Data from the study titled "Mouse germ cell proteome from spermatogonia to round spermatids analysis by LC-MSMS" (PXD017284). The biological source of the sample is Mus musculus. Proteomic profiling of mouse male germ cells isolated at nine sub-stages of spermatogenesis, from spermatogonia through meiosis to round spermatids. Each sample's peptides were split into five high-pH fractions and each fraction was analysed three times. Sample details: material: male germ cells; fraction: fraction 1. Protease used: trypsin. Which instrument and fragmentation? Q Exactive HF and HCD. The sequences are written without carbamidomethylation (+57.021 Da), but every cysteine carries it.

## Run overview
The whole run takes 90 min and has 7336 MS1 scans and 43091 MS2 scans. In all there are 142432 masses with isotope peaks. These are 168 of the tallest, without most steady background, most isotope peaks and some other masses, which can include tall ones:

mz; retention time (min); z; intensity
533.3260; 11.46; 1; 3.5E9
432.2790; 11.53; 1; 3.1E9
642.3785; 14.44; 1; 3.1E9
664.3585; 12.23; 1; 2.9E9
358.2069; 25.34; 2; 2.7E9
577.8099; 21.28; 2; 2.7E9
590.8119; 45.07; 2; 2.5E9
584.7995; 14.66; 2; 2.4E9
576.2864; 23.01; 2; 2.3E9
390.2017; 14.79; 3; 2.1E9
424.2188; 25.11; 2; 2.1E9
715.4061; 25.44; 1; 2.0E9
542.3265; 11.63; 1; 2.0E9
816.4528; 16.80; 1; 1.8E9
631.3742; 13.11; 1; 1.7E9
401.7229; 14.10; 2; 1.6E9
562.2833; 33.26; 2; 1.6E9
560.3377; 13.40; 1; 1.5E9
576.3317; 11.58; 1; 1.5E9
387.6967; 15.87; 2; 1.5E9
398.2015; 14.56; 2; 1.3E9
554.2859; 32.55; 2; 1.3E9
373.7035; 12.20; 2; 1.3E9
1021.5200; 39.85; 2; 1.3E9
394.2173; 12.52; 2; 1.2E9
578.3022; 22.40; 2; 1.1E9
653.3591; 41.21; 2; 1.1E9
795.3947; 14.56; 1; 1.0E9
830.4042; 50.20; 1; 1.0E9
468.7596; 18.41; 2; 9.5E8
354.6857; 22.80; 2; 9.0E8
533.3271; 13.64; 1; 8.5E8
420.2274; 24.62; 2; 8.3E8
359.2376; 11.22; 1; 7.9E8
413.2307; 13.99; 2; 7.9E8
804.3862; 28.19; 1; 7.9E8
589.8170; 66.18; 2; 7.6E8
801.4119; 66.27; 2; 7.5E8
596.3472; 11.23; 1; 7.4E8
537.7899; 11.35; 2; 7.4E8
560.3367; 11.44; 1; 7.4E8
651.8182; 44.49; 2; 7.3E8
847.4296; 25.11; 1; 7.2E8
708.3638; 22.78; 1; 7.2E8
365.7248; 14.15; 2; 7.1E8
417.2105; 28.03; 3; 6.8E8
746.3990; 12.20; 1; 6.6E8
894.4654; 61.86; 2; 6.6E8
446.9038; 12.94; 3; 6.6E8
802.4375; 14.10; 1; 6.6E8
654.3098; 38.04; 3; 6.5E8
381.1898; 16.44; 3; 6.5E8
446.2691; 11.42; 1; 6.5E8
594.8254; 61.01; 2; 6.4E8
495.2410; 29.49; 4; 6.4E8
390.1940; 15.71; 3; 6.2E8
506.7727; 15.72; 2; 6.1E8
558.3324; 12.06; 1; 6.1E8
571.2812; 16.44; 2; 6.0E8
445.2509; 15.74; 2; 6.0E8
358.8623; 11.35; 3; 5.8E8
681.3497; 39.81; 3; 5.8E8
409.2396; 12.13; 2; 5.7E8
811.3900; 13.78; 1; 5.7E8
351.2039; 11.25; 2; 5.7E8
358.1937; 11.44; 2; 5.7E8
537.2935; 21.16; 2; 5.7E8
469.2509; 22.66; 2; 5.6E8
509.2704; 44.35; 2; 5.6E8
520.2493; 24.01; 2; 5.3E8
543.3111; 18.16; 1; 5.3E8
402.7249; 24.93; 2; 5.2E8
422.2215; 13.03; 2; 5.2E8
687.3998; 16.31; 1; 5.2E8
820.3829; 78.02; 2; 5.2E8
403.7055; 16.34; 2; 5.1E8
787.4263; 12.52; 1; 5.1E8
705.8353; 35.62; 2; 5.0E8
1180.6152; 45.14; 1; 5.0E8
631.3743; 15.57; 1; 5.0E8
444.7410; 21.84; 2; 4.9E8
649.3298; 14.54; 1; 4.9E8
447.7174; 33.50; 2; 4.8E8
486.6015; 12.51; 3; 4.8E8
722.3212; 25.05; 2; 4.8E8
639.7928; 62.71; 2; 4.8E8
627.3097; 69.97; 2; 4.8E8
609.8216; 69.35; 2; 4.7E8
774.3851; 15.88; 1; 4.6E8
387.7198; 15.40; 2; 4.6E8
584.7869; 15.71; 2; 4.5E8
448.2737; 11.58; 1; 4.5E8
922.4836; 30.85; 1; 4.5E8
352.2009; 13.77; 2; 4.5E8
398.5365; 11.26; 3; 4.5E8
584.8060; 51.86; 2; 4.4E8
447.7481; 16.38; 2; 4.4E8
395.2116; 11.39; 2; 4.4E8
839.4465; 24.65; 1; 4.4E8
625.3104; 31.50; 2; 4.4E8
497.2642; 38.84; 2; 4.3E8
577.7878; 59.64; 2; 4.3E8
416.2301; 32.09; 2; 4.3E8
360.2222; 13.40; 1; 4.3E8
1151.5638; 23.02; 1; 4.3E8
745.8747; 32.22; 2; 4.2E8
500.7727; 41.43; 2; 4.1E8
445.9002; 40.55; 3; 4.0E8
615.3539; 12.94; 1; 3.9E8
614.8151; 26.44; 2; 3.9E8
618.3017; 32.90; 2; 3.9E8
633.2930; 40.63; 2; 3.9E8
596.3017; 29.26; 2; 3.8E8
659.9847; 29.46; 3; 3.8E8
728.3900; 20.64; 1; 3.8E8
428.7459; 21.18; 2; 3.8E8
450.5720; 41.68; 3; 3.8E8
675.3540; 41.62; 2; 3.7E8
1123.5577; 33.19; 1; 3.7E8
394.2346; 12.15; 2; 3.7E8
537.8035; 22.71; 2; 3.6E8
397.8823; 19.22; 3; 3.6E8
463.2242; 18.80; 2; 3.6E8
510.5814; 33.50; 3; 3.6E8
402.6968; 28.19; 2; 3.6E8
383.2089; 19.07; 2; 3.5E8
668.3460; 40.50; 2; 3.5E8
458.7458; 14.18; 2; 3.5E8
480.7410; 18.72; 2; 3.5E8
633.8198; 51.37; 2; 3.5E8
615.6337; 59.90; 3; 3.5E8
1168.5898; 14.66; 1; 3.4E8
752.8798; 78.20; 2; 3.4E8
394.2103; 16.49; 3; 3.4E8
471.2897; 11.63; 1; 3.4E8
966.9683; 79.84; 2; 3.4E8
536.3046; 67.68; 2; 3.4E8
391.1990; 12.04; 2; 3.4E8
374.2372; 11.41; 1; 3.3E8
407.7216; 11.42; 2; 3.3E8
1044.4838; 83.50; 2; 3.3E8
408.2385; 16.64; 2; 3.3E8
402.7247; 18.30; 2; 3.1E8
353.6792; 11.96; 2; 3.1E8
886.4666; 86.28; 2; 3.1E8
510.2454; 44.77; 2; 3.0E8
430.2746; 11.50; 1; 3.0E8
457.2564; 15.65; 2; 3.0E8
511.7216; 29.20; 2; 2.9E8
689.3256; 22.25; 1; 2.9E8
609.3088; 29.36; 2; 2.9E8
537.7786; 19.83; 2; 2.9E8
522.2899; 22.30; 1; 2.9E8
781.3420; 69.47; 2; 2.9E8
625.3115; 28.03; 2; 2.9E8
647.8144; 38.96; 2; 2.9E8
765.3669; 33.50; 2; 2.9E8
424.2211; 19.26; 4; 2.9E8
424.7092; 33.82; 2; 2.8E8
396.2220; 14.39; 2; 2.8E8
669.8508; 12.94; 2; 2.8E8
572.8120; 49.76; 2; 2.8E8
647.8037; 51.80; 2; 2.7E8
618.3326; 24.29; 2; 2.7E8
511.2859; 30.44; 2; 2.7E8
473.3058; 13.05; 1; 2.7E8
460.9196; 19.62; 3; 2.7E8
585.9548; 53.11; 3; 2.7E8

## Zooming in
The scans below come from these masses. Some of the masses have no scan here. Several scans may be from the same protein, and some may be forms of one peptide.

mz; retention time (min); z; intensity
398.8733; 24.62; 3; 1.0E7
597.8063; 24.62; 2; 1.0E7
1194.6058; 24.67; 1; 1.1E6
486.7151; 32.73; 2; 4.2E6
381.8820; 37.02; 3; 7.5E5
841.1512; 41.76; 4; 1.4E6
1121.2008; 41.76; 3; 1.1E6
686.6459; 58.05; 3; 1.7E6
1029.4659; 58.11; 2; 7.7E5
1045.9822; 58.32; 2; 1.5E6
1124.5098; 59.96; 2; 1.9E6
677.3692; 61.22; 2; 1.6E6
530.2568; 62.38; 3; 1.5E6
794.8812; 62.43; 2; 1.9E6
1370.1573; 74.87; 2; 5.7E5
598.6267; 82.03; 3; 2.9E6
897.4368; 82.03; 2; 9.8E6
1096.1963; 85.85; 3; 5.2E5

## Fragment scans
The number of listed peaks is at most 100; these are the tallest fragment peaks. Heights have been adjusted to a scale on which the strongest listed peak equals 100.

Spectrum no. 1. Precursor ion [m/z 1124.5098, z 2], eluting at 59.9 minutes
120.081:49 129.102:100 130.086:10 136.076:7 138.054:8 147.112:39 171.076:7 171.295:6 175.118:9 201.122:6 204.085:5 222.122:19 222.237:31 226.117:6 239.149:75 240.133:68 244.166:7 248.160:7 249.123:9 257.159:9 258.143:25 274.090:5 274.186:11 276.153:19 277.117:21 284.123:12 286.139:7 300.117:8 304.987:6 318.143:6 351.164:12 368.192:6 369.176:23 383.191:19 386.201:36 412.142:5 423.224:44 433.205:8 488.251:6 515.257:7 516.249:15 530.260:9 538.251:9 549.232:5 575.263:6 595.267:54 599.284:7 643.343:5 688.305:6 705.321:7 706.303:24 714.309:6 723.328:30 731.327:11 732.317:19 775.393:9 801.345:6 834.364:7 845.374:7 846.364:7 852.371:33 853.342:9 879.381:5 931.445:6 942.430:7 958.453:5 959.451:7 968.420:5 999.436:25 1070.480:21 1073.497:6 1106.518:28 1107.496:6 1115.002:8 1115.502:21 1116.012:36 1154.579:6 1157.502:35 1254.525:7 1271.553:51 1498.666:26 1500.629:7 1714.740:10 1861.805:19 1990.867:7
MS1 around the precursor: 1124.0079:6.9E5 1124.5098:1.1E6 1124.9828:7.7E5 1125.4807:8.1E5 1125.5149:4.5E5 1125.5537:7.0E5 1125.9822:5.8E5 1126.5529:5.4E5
Match: QKEFTDNINSAFEQGDFEK via the M+1 peak
Reliability: confident
Annotation: 147.11 = y1, 276.15 = y2, 423.22 = y3, 538.25 = y4, 595.27 = y5, 723.33 = y6, 852.37 = y7, 999.44 = y8, 1070.48 = y9, 1157.50 = y10, 1271.55 = y11, 1498.67 = y13, 1714.74 = y15, 1861.81 = y16, 1990.87 = y17, 257.16 = b2, 386.20 = b3, 129.10 = y1-H2O, 130.09 = y1-NH3, 258.14 = y2-H2O, 705.32 = y6-H2O, 706.30 = y6-NH3, 834.36 = y7-H2O, 1254.53 = y11-NH3, 239.15 = b2-H2O, 240.13 = b2-NH3, 368.19 = b3-H2O, 369.18 = b3-NH3, 515.26 = b4-H2O, 516.25 = b4-NH3, 731.33 = b6-H2O, 732.32 = b6-NH3, 845.37 = b7-H2O, 846.36 = b7-NH3, 958.45 = b8-H2O, 959.45 = b8-NH3, 1073.50 = b9-NH3, 1115.00 = precursor-H2O++, 1115.50 = precursor-NH3++, 249.12 = internal FT, 277.12 = internal EF, 120.08 = Imm-F, 1116.01 = precursor-NH3++ isotope

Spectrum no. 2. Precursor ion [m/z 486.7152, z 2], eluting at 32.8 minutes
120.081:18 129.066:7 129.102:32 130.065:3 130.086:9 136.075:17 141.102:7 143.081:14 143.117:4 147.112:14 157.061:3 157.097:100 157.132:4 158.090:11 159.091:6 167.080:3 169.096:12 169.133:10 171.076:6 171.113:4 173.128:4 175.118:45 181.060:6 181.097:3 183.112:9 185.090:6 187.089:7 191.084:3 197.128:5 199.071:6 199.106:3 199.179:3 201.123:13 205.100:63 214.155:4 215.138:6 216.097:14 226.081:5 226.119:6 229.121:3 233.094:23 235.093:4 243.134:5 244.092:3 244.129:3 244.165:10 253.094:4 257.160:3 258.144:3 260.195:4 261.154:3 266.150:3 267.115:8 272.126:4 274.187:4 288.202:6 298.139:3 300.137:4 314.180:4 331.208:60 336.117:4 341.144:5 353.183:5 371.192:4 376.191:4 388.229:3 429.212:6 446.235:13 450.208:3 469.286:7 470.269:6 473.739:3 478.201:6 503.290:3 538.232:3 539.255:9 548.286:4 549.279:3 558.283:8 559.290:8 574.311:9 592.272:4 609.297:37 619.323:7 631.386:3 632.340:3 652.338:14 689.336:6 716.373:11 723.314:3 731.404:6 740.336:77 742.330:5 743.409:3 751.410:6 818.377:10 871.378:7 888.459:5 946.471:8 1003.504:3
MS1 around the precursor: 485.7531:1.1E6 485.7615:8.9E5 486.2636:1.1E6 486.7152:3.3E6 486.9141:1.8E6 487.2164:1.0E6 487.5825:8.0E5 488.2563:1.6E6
Match: TMMYDGVR
Reliability: confident
Annotation: 175.12 = y1, 274.19 = y2, 331.21 = y3, 446.24 = y4, 609.30 = y5, 740.34 = y6, 871.38 = y7, 233.09 = b2, 158.09 = y1-NH3, 257.16 = y2-NH3, 314.18 = y3-NH3, 429.21 = y4-NH3, 592.27 = y5-NH3, 723.31 = y6-NH3, 205.10 = a2, 478.20 = precursor-NH3++, 272.13 = internal DGV, 336.12 = internal YDG, 136.08 = Imm-Y
Looks chimeric with: TNTPVKEDWNVR/3 at m/z 486.91, with 216.10 = b2, 388.23 = y3, 574.31 = y4, 689.34 = y5, 818.38 = y6, 946.47 = y7

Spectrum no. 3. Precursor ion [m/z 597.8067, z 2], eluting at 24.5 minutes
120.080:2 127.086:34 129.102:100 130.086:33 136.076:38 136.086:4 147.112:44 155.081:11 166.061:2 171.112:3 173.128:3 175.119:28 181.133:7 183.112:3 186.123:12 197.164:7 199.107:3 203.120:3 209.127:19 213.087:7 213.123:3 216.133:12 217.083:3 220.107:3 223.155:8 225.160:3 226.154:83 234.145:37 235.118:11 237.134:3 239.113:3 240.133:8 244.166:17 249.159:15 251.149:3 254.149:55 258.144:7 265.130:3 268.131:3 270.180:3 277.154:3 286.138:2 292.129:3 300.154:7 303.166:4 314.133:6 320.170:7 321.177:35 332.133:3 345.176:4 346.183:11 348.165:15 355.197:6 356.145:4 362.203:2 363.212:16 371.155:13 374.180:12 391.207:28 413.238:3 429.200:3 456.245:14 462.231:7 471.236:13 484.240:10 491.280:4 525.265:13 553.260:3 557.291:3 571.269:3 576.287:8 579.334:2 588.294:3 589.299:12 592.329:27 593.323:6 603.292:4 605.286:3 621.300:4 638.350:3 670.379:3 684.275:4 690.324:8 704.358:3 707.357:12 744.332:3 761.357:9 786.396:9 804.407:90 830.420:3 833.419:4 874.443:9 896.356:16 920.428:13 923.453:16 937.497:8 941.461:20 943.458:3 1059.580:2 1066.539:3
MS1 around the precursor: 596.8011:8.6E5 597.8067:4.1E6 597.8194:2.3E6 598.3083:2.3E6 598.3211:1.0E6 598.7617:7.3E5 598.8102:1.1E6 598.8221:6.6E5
Match: ESSPFRGLSSK
Reliability: probable
Other contenders: ESSPRFGLSSK (unlikely)
Annotation for the first candidate: 147.11 = y1, 234.15 = y2, 321.18 = y3, 491.28 = y5, 217.08 = b2, 761.36 = b7, 874.44 = b8, 129.10 = y1-H2O, 130.09 = y1-NH3, 216.13 = y2-H2O, 303.17 = y3-H2O, 744.33 = b7-NH3, 943.46 = b9-H2O, 589.30 = precursor-NH3++, 120.08 = Imm-F
Looks chimeric with: KEDALLYQSK/2 at m/z 597.82, with 258.14 = b2, 362.20 = y3, 525.27 = y4, 557.29 = b5, 638.35 = y5, 670.38 = b6, 937.50 = y8, 1066.54 = y9

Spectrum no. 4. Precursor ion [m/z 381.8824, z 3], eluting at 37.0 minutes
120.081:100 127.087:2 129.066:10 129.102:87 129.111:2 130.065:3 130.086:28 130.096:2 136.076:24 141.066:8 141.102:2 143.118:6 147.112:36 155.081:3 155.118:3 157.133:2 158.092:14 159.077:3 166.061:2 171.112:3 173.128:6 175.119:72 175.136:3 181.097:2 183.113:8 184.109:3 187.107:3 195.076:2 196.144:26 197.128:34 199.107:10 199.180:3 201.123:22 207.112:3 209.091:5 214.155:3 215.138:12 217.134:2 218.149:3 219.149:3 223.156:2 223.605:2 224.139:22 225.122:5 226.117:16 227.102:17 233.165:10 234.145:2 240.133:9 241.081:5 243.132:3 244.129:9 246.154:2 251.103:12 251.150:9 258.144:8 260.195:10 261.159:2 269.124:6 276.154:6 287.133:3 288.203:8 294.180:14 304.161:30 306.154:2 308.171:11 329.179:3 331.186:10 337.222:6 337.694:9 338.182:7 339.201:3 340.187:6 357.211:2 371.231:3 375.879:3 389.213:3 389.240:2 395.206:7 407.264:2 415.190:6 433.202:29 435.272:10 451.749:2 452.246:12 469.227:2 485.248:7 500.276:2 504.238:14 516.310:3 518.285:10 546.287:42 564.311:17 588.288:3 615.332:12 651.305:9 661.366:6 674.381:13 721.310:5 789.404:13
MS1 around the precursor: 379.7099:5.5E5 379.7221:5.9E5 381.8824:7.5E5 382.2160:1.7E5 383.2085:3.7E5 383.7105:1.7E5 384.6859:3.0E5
Match: QLIDKLEER
Reliability: confident
Annotation: 175.12 = y1, 304.16 = y2, 433.20 = y3, 546.29 = y4, 674.38 = y5, 337.69 = y5++, 789.40 = y6, 395.21 = y6++, 451.75 = y7++, 158.09 = y1-NH3, 287.13 = y2-NH3, 415.19 = y3-H2O, 329.18 = y5-NH3++, 224.14 = b2-H2O, 225.12 = b2-NH3, 337.22 = b3-H2O, 452.25 = b4-H2O, 214.16 = a2, 375.88 = precursor-H2O+++, 357.21 = internal IDK

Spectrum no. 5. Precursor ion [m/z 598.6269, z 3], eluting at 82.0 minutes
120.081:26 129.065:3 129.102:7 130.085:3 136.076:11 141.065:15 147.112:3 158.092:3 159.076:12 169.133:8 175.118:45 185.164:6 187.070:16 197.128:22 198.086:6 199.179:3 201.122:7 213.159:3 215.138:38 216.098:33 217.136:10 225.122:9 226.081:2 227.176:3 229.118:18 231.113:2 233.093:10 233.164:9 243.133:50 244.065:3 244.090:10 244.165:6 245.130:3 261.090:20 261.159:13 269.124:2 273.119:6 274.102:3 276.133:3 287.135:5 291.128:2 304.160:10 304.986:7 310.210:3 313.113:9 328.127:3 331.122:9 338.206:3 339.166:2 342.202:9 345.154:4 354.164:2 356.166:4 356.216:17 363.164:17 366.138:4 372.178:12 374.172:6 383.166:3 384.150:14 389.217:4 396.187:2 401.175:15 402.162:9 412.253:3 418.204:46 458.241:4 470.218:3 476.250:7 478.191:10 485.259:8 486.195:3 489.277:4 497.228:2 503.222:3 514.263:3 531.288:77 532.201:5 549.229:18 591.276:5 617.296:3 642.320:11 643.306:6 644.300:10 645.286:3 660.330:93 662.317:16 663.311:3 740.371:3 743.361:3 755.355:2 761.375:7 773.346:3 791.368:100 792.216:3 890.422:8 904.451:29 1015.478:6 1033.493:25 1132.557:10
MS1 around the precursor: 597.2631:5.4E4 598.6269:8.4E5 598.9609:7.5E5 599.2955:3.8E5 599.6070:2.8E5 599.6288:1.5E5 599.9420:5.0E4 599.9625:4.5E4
Match: ADSQFLVEIMEINER
Reliability: confident
Annotation: 175.12 = y1, 304.16 = y2, 418.20 = y3, 531.29 = y4, 660.33 = y5, 791.37 = y6, 396.19 = y6++, 904.45 = y7, 1033.49 = y8, 1132.56 = y9, 187.07 = b2, 274.10 = b3, 402.16 = b4, 549.23 = b5, 662.32 = b6, 761.38 = b7, 890.42 = b8, 158.09 = y1-NH3, 287.14 = y2-NH3, 401.18 = y3-NH3, 514.26 = y4-NH3, 642.32 = y5-H2O, 643.31 = y5-NH3, 1015.48 = y8-H2O, 384.15 = b4-H2O, 532.20 = b5-NH3, 644.30 = b6-H2O, 645.29 = b6-NH3, 743.36 = b7-H2O, 159.08 = a2, 185.16 = internal LV-CO, 198.09 = internal SQ-H2O, 201.12 = internal VE-CO, 213.16 = internal LV, 215.14 = internal EI-CO, 216.10 = internal SQ, 217.14 = internal IM-CO, 225.12 = internal EI-H2O, 226.08 = internal NE-H2O, 229.12 = internal VE, 233.09 = internal ME-CO, 233.16 = internal FL-CO, 243.13 = internal EI, 244.09 = internal NE, 245.13 = internal IM, 261.09 = internal ME, 261.16 = internal FL, 276.13 = internal QF, 313.11 = internal DSQ-H2O, 331.12 = internal DSQ, 342.20 = internal LVE, 345.15 = internal SQF-H2O, 363.16 = internal SQF, 374.17 = internal EIM, 389.22 = internal QFL, 476.25 = internal SQFL, 478.19 = internal DSQF, 120.08 = Imm-F

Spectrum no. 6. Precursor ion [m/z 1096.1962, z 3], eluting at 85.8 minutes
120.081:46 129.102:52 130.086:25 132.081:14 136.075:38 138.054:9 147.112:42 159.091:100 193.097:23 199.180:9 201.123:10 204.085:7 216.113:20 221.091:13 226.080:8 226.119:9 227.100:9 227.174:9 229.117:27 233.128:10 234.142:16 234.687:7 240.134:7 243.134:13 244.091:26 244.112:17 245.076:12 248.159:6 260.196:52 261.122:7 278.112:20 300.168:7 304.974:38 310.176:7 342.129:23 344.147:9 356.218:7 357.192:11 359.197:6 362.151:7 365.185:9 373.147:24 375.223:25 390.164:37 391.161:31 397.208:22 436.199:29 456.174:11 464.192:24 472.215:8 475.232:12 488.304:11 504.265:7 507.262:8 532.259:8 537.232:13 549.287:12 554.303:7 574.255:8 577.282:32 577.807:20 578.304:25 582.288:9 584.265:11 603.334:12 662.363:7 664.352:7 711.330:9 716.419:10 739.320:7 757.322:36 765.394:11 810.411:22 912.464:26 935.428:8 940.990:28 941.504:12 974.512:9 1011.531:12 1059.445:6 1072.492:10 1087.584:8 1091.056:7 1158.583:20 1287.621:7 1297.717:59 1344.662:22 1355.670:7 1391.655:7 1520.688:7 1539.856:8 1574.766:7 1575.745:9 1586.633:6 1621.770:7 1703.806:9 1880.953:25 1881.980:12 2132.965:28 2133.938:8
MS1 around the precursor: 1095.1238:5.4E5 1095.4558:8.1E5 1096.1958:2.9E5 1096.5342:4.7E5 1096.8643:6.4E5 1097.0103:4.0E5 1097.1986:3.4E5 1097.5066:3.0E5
Match: GYGWLLEVEDEDPEDNKPLLEELDIDLK
Reliability: confident
Annotation: 147.11 = y1, 260.20 = y2, 375.22 = y3, 488.30 = y4, 603.33 = y5, 716.42 = y6, 1087.58 = y9, 1297.72 = y11, 1539.86 = y13, 940.99 = y16++, 1355.67 = y23++, 221.09 = b2, 278.11 = b3, 464.19 = b4, 577.28 = b5, 129.10 = y1-H2O, 130.09 = y1-NH3, 193.10 = a2, 436.20 = a4, 342.13 = internal EDP, 344.15 = internal VED, 356.22 = internal LLE, 357.19 = internal GWL, 456.17 = internal PEDN, 584.27 = internal PEDNK, 136.08 = Imm-Y, 159.09 = Imm-W

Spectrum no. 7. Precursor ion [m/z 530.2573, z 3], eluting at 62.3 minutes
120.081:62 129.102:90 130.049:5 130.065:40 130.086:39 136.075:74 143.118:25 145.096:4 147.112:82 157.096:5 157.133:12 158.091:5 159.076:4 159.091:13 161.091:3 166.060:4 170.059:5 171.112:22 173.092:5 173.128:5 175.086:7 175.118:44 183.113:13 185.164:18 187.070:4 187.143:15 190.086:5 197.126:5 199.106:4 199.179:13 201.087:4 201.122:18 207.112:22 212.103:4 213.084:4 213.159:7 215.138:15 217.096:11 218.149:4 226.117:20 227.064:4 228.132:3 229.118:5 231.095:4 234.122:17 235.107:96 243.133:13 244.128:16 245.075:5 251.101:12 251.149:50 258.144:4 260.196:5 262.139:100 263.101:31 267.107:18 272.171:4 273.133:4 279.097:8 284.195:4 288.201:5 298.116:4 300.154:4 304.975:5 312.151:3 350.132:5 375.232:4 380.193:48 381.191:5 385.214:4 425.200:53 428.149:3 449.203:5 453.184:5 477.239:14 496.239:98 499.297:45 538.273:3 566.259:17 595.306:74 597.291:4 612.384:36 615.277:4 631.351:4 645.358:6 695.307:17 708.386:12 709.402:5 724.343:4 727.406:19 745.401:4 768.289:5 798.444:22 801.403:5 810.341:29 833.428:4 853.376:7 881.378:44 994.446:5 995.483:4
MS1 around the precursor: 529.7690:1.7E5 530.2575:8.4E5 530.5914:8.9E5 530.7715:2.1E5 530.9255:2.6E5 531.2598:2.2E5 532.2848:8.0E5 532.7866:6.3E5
Match: LHEWEDALVAYDK
Reliability: confident
Annotation: 147.11 = y1, 262.14 = y2, 425.20 = y3, 496.24 = y4, 595.31 = y5, 708.39 = y6, 251.15 = b2, 380.19 = b3, 695.31 = b5, 810.34 = b6, 881.38 = b7, 994.45 = b8, 129.10 = y1-H2O, 130.09 = y1-NH3, 244.13 = y2-H2O, 853.38 = a7, 143.12 = internal VA-CO, 159.08 = internal DA-CO, 171.11 = internal VA, 185.16 = internal LV-CO, 187.07 = internal DA, 207.11 = internal AY-CO, 213.16 = internal LV, 227.06 = internal ED-H2O, 235.11 = internal AY, 245.08 = internal ED, 251.10 = internal YD-CO, 267.11 = internal HE, 279.10 = internal YD, 284.20 = internal ALV, 300.15 = internal DAL, 350.13 = internal AYD, 449.20 = internal VAYD, 453.18 = internal HEW, 136.08 = Imm-Y, 159.09 = Imm-W

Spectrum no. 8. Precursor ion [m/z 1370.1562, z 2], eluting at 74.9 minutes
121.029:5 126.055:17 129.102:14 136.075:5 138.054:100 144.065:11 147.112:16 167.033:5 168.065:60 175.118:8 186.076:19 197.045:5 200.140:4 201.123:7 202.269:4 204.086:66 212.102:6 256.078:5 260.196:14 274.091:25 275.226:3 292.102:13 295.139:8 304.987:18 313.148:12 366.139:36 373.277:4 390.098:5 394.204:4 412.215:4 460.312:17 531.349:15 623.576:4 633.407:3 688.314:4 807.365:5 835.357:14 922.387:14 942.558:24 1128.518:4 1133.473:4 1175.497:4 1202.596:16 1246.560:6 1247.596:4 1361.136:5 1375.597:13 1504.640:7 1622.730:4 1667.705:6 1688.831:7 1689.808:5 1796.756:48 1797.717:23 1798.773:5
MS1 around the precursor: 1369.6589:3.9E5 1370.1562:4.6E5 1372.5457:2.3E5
Match: AAYDREESPNLEEYEPNTVASLLK via the M+1 peak
Reliability: confident
Annotation: 147.11 = y1, 260.20 = y2, 373.28 = y3, 460.31 = y4, 531.35 = y5, 942.56 = y9, 835.36 = b7, 922.39 = b8, 1133.47 = b10, 1246.56 = b11, 1375.60 = b12, 688.31 = b12++, 1504.64 = b13, 1667.71 = b14, 1796.76 = b15, 129.10 = y1-H2O, 807.37 = a7, 1361.14 = precursor-NH3++, 295.14 = internal PNT-H2O, 313.15 = internal PNT, 412.22 = internal SPNL, 136.08 = Imm-Y

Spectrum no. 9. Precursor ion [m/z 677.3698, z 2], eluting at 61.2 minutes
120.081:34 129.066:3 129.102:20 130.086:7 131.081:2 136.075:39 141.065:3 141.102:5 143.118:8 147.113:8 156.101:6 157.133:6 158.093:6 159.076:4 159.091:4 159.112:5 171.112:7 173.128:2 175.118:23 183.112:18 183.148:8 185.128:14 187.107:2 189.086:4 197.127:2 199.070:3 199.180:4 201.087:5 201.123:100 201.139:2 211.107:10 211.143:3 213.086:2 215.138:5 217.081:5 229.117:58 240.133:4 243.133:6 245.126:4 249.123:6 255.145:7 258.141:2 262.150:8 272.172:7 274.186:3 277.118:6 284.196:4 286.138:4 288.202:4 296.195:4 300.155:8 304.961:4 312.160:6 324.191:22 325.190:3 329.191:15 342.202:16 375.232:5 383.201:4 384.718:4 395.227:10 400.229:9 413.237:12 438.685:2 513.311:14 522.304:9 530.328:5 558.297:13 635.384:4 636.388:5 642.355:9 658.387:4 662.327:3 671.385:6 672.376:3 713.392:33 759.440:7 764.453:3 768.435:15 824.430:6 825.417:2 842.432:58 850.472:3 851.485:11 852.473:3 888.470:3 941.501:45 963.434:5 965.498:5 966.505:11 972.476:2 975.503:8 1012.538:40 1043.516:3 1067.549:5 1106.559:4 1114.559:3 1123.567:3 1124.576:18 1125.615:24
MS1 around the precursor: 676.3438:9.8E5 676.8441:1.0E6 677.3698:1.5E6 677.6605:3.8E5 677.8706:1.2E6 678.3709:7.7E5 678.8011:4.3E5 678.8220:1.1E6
Match: EVLAVEAELAGPR
Reliability: confident
Annotation: 175.12 = y1, 272.17 = y2, 329.19 = y3, 400.23 = y4, 513.31 = y5, 642.36 = y6, 713.39 = y7, 842.43 = y8, 941.50 = y9, 1012.54 = y10, 1125.62 = y11, 229.12 = b2, 342.20 = b3, 413.24 = b4, 158.09 = y1-NH3, 255.15 = y2-NH3, 383.20 = y4-NH3, 824.43 = y8-H2O, 211.11 = b2-H2O, 324.19 = b3-H2O, 395.23 = b4-H2O, 201.12 = a2, 129.07 = internal AG, 143.12 = internal AV-CO, 157.13 = internal LA-CO, 171.11 = internal AV, 185.13 = internal LA, 201.09 = internal EA, 215.14 = internal EL-CO, 243.13 = internal EL, 284.20 = internal VLA, 300.16 = internal AVE

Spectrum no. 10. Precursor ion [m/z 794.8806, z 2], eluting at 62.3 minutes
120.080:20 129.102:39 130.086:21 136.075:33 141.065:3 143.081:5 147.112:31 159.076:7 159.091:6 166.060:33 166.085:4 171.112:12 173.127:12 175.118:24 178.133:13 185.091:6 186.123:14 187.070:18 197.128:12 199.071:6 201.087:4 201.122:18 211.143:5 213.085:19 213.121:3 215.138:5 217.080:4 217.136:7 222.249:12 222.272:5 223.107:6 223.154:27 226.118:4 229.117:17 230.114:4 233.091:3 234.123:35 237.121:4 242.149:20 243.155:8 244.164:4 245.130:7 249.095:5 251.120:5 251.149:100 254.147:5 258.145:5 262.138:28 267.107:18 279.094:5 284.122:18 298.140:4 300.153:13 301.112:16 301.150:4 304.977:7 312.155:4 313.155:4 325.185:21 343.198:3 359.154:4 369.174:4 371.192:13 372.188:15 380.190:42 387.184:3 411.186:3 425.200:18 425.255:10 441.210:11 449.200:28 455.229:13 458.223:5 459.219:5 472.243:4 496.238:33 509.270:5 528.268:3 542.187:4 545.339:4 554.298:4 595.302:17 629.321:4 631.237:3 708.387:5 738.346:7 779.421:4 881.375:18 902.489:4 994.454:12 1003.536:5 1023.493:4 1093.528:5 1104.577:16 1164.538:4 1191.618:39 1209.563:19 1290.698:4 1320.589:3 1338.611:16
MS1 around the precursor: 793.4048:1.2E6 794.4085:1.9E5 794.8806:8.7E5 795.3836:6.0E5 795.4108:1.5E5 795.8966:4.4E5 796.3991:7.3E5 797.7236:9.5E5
The same neutral mass as scan 7, in a different charge state and at about the same time. Recurring here: scan 7's b7, b8, y1, y2, y3, y4, y5 and y6.
Match: LHEWEDALVAYDK
Reliability: confident
Annotation: 147.11 = y1, 262.14 = y2, 425.20 = y3, 496.24 = y4, 595.30 = y5, 708.39 = y6, 779.42 = y7, 1023.49 = y9, 1209.56 = y10, 1338.61 = y11, 738.35 = y12++, 251.15 = b2, 380.19 = b3, 881.38 = b7, 994.45 = b8, 1093.53 = b9, 129.10 = y1-H2O, 130.09 = y1-NH3, 1320.59 = y11-H2O, 223.15 = a2, 300.15 = internal DAL, 449.20 = internal VAYD, 136.08 = Imm-Y, 159.09 = Imm-W

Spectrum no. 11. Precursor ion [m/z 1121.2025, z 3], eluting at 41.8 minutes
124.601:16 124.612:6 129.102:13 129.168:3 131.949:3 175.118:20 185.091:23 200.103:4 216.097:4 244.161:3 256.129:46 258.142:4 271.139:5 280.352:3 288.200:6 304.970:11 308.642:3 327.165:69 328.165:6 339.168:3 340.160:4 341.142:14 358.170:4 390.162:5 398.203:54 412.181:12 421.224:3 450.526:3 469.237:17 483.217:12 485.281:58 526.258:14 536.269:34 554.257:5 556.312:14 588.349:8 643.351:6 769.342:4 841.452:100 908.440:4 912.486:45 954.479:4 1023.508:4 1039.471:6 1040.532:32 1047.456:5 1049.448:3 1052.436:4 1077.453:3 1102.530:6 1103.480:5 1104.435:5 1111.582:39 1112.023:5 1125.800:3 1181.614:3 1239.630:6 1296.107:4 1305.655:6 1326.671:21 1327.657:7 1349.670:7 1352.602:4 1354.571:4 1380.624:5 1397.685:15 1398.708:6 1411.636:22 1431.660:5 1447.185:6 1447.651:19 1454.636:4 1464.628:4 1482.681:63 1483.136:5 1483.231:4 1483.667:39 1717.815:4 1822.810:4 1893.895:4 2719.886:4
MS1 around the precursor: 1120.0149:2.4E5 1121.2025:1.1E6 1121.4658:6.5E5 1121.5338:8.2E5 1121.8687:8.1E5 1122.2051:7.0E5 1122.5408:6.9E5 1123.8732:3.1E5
Match: (+42.01)-AAAAAAGSGTPREEEAPGGEAAASQAQAPTSAPGGVR
Reliability: confident
Annotation: 175.12 = y1, 485.28 = y5, 556.31 = y6, 643.35 = y7, 841.45 = y9, 421.22 = y9++, 912.49 = y10, 1040.53 = y11, 1111.58 = y12, 1239.63 = y13, 1326.67 = y14, 1296.11 = y27++, 1447.19 = y31++, 185.09 = b2, 256.13 = b3, 327.17 = b4, 398.20 = b5, 469.24 = b6, 526.26 = b7, 1411.64 = b15, 1482.68 = b16, 1822.81 = b20, 1023.51 = y11-NH3, 200.10 = internal QA, 216.10 = internal SQ, 271.14 = internal AQA, 341.14 = internal PGGE, 358.17 = internal AASQ, 412.18 = internal PGGEA, 483.22 = internal PGGEAA

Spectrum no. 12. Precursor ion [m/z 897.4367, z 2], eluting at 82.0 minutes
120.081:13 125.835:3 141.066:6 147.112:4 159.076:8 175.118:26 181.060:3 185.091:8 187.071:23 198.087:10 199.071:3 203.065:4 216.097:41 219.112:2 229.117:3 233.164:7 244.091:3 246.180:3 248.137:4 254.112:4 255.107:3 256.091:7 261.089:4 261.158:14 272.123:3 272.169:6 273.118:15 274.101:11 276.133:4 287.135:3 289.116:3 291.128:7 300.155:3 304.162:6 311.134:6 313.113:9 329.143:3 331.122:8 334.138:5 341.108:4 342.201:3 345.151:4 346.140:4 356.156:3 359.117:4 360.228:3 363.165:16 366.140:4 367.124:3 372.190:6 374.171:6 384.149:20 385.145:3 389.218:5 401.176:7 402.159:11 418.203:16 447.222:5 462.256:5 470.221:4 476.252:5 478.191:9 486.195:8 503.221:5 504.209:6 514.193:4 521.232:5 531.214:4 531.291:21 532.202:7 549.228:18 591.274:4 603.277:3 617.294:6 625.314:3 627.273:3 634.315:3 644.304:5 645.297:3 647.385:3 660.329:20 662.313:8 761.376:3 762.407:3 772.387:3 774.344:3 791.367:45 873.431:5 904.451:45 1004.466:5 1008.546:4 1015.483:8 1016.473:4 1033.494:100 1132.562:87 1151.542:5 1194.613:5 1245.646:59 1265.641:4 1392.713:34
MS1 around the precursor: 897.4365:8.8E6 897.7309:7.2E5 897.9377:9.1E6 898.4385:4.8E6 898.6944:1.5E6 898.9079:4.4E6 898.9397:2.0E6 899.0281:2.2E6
The same neutral mass as scan 5, in a different charge state and at about the same time. Recurring here: scan 5's y2, y3, y4, y5, y6, y7, y8 and y9.
Match: ADSQFLVEIMEINER
Reliability: confident
Annotation: 175.12 = y1, 304.16 = y2, 418.20 = y3, 531.29 = y4, 660.33 = y5, 791.37 = y6, 904.45 = y7, 1033.49 = y8, 1132.56 = y9, 1245.65 = y10, 1392.71 = y11, 187.07 = b2, 274.10 = b3, 402.16 = b4, 549.23 = b5, 662.31 = b6, 761.38 = b7, 287.14 = y2-NH3, 401.18 = y3-NH3, 774.34 = y6-NH3, 1015.48 = y8-H2O, 1016.47 = y8-NH3, 256.09 = b3-H2O, 384.15 = b4-H2O, 531.21 = b5-H2O, 532.20 = b5-NH3, 644.30 = b6-H2O, 159.08 = a2, 521.23 = a5, 634.32 = a6, 198.09 = internal SQ-H2O, 203.07 = internal DS, 216.10 = internal SQ, 229.12 = internal VE, 233.16 = internal FL-CO, 244.09 = internal NE, 248.14 = internal QF-CO, 261.09 = internal ME, 261.16 = internal FL, 276.13 = internal QF, 313.11 = internal DSQ-H2O, 331.12 = internal DSQ, 342.20 = internal LVE, 345.15 = internal SQF-H2O, 360.23 = internal FLV, 363.17 = internal SQF, 374.17 = internal EIM, 389.22 = internal QFL, 476.25 = internal SQFL, 478.19 = internal DSQF, 120.08 = Imm-F

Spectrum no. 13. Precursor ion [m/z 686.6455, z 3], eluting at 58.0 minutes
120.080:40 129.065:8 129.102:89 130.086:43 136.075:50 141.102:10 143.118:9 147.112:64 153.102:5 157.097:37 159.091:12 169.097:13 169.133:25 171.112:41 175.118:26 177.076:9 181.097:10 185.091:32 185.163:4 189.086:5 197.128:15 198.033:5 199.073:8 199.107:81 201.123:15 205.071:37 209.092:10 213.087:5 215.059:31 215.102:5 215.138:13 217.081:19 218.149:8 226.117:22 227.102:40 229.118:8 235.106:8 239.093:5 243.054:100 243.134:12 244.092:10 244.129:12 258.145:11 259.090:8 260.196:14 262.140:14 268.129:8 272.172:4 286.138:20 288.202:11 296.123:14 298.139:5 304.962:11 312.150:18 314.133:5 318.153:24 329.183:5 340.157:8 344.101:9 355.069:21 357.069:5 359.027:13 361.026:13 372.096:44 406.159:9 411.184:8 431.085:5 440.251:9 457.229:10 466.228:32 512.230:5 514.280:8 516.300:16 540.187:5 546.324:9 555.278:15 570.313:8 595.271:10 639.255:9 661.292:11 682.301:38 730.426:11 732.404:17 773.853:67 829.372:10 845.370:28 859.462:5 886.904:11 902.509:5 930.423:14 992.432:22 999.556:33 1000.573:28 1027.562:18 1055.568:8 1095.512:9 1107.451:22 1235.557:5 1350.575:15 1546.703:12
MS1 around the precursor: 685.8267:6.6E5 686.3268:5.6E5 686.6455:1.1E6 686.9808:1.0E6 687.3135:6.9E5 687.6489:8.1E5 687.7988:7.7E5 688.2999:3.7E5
Match: TPSPEPVDKDFYSEFGDK
Reliability: confident
Annotation: 147.11 = y1, 262.14 = y2, 466.23 = y4, 595.27 = y5, 298.14 = y5++, 682.30 = y6, 845.37 = y7, 992.43 = y8, 1107.45 = y9, 1235.56 = y10, 1350.58 = y11, 1546.70 = y13, 773.85 = y13++, 886.90 = y15++, 930.42 = y16++, 199.11 = b2, 286.14 = b3, 512.23 = b5, 129.10 = y1-H2O, 130.09 = y1-NH3, 244.13 = y2-H2O, 829.37 = y14-H2O++, 181.10 = b2-H2O, 268.13 = b3-H2O, 171.11 = a2, 258.15 = a3, 296.12 = internal SPE-H2O, 314.13 = internal SPE, 411.18 = internal PSPE, 440.25 = internal PVDK, 555.28 = internal PVDKD, 120.08 = Imm-F, 136.08 = Imm-Y

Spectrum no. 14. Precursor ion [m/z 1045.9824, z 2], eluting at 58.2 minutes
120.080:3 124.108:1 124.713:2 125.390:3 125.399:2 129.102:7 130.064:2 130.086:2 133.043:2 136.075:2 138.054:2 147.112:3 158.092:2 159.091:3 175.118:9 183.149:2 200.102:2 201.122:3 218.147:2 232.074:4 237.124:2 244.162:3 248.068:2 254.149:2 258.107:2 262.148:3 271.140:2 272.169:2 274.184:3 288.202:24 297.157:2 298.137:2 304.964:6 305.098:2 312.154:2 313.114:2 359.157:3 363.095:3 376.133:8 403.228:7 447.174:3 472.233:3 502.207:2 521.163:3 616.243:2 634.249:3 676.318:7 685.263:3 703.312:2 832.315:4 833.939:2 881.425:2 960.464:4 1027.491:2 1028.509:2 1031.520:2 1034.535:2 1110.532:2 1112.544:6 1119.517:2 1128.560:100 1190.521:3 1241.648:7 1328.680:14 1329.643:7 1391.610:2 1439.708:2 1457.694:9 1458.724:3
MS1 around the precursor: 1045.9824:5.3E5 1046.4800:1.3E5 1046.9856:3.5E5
Match: ACSDSLESIPAGQVASDDLR
Reliability: confident
Annotation: 175.12 = y1, 288.20 = y2, 403.23 = y3, 676.32 = y6, 960.46 = y9, 1031.52 = y10, 1128.56 = y11, 1241.65 = y12, 1328.68 = y13, 1457.69 = y14, 232.07 = b2, 521.16 = b5, 634.25 = b6, 158.09 = y1-NH3, 1110.53 = y11-H2O, 1439.71 = y14-H2O, 616.24 = b6-H2O, 832.32 = b8-H2O, 201.12 = internal SL, 248.07 = internal CS, 363.10 = internal CSD, 133.04 = Imm-C(cam)

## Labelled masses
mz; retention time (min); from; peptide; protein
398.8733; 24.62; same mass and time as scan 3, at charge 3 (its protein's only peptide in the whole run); ESSPFRGLSSK; Cgas (rests on one peptide)
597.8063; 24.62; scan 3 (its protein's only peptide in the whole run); ESSPFRGLSSK; Cgas (rests on one peptide)
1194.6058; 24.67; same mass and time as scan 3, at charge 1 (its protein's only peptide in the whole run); ESSPFRGLSSK; Cgas (rests on one peptide)
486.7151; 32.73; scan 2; TMMYDGVR; Ralbp1
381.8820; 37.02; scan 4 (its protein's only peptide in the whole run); QLIDKLEER; Cables2 (rests on one peptide)
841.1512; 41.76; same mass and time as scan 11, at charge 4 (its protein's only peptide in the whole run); (+42.01)-AAAAAAGSGTPREEEAPGGEAAASQAQAPTSAPGGVR; Pole4 (rests on one peptide)
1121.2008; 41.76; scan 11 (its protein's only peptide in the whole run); (+42.01)-AAAAAAGSGTPREEEAPGGEAAASQAQAPTSAPGGVR; Pole4 (rests on one peptide)
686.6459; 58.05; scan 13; TPSPEPVDKDFYSEFGDK; Nisch
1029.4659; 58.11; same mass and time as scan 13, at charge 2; TPSPEPVDKDFYSEFGDK; Nisch
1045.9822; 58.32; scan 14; ACSDSLESIPAGQVASDDLR; Nisch
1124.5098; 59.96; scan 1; QKEFTDNINSAFEQGDFEK via the M+1 peak; Hscb
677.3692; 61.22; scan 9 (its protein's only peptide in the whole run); EVLAVEAELAGPR; Rex1bd (rests on one peptide)
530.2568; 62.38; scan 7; LHEWEDALVAYDK; Mtor
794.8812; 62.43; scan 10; LHEWEDALVAYDK; Mtor
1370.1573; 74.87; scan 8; AAYDREESPNLEEYEPNTVASLLK via the M+1 peak; Ralbp1
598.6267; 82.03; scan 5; ADSQFLVEIMEINER; Hscb
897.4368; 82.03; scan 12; ADSQFLVEIMEINER; Hscb
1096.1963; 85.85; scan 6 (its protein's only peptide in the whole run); GYGWLLEVEDEDPEDNKPLLEELDIDLK; Yipf4 (rests on one peptide)

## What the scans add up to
- Scans 1, 5 and 12: 2 peptides of Iron-sulfur cluster co-chaperone protein HscB (Hscb, Q8K3A0). These scans cover residues 156-170 and 191-209 of its 234 residues.
- Scans 2 and 8: 2 peptides of RalA-binding protein 1 (Ralbp1, Q62172). These scans cover residues 201-208 and 245-268 of its 648 residues.
- Scans 13 and 14: 2 peptides of Nischarin (Nisch, Q80TM9). These scans cover residues 541-560 and 1371-1388 of its 1593 residues.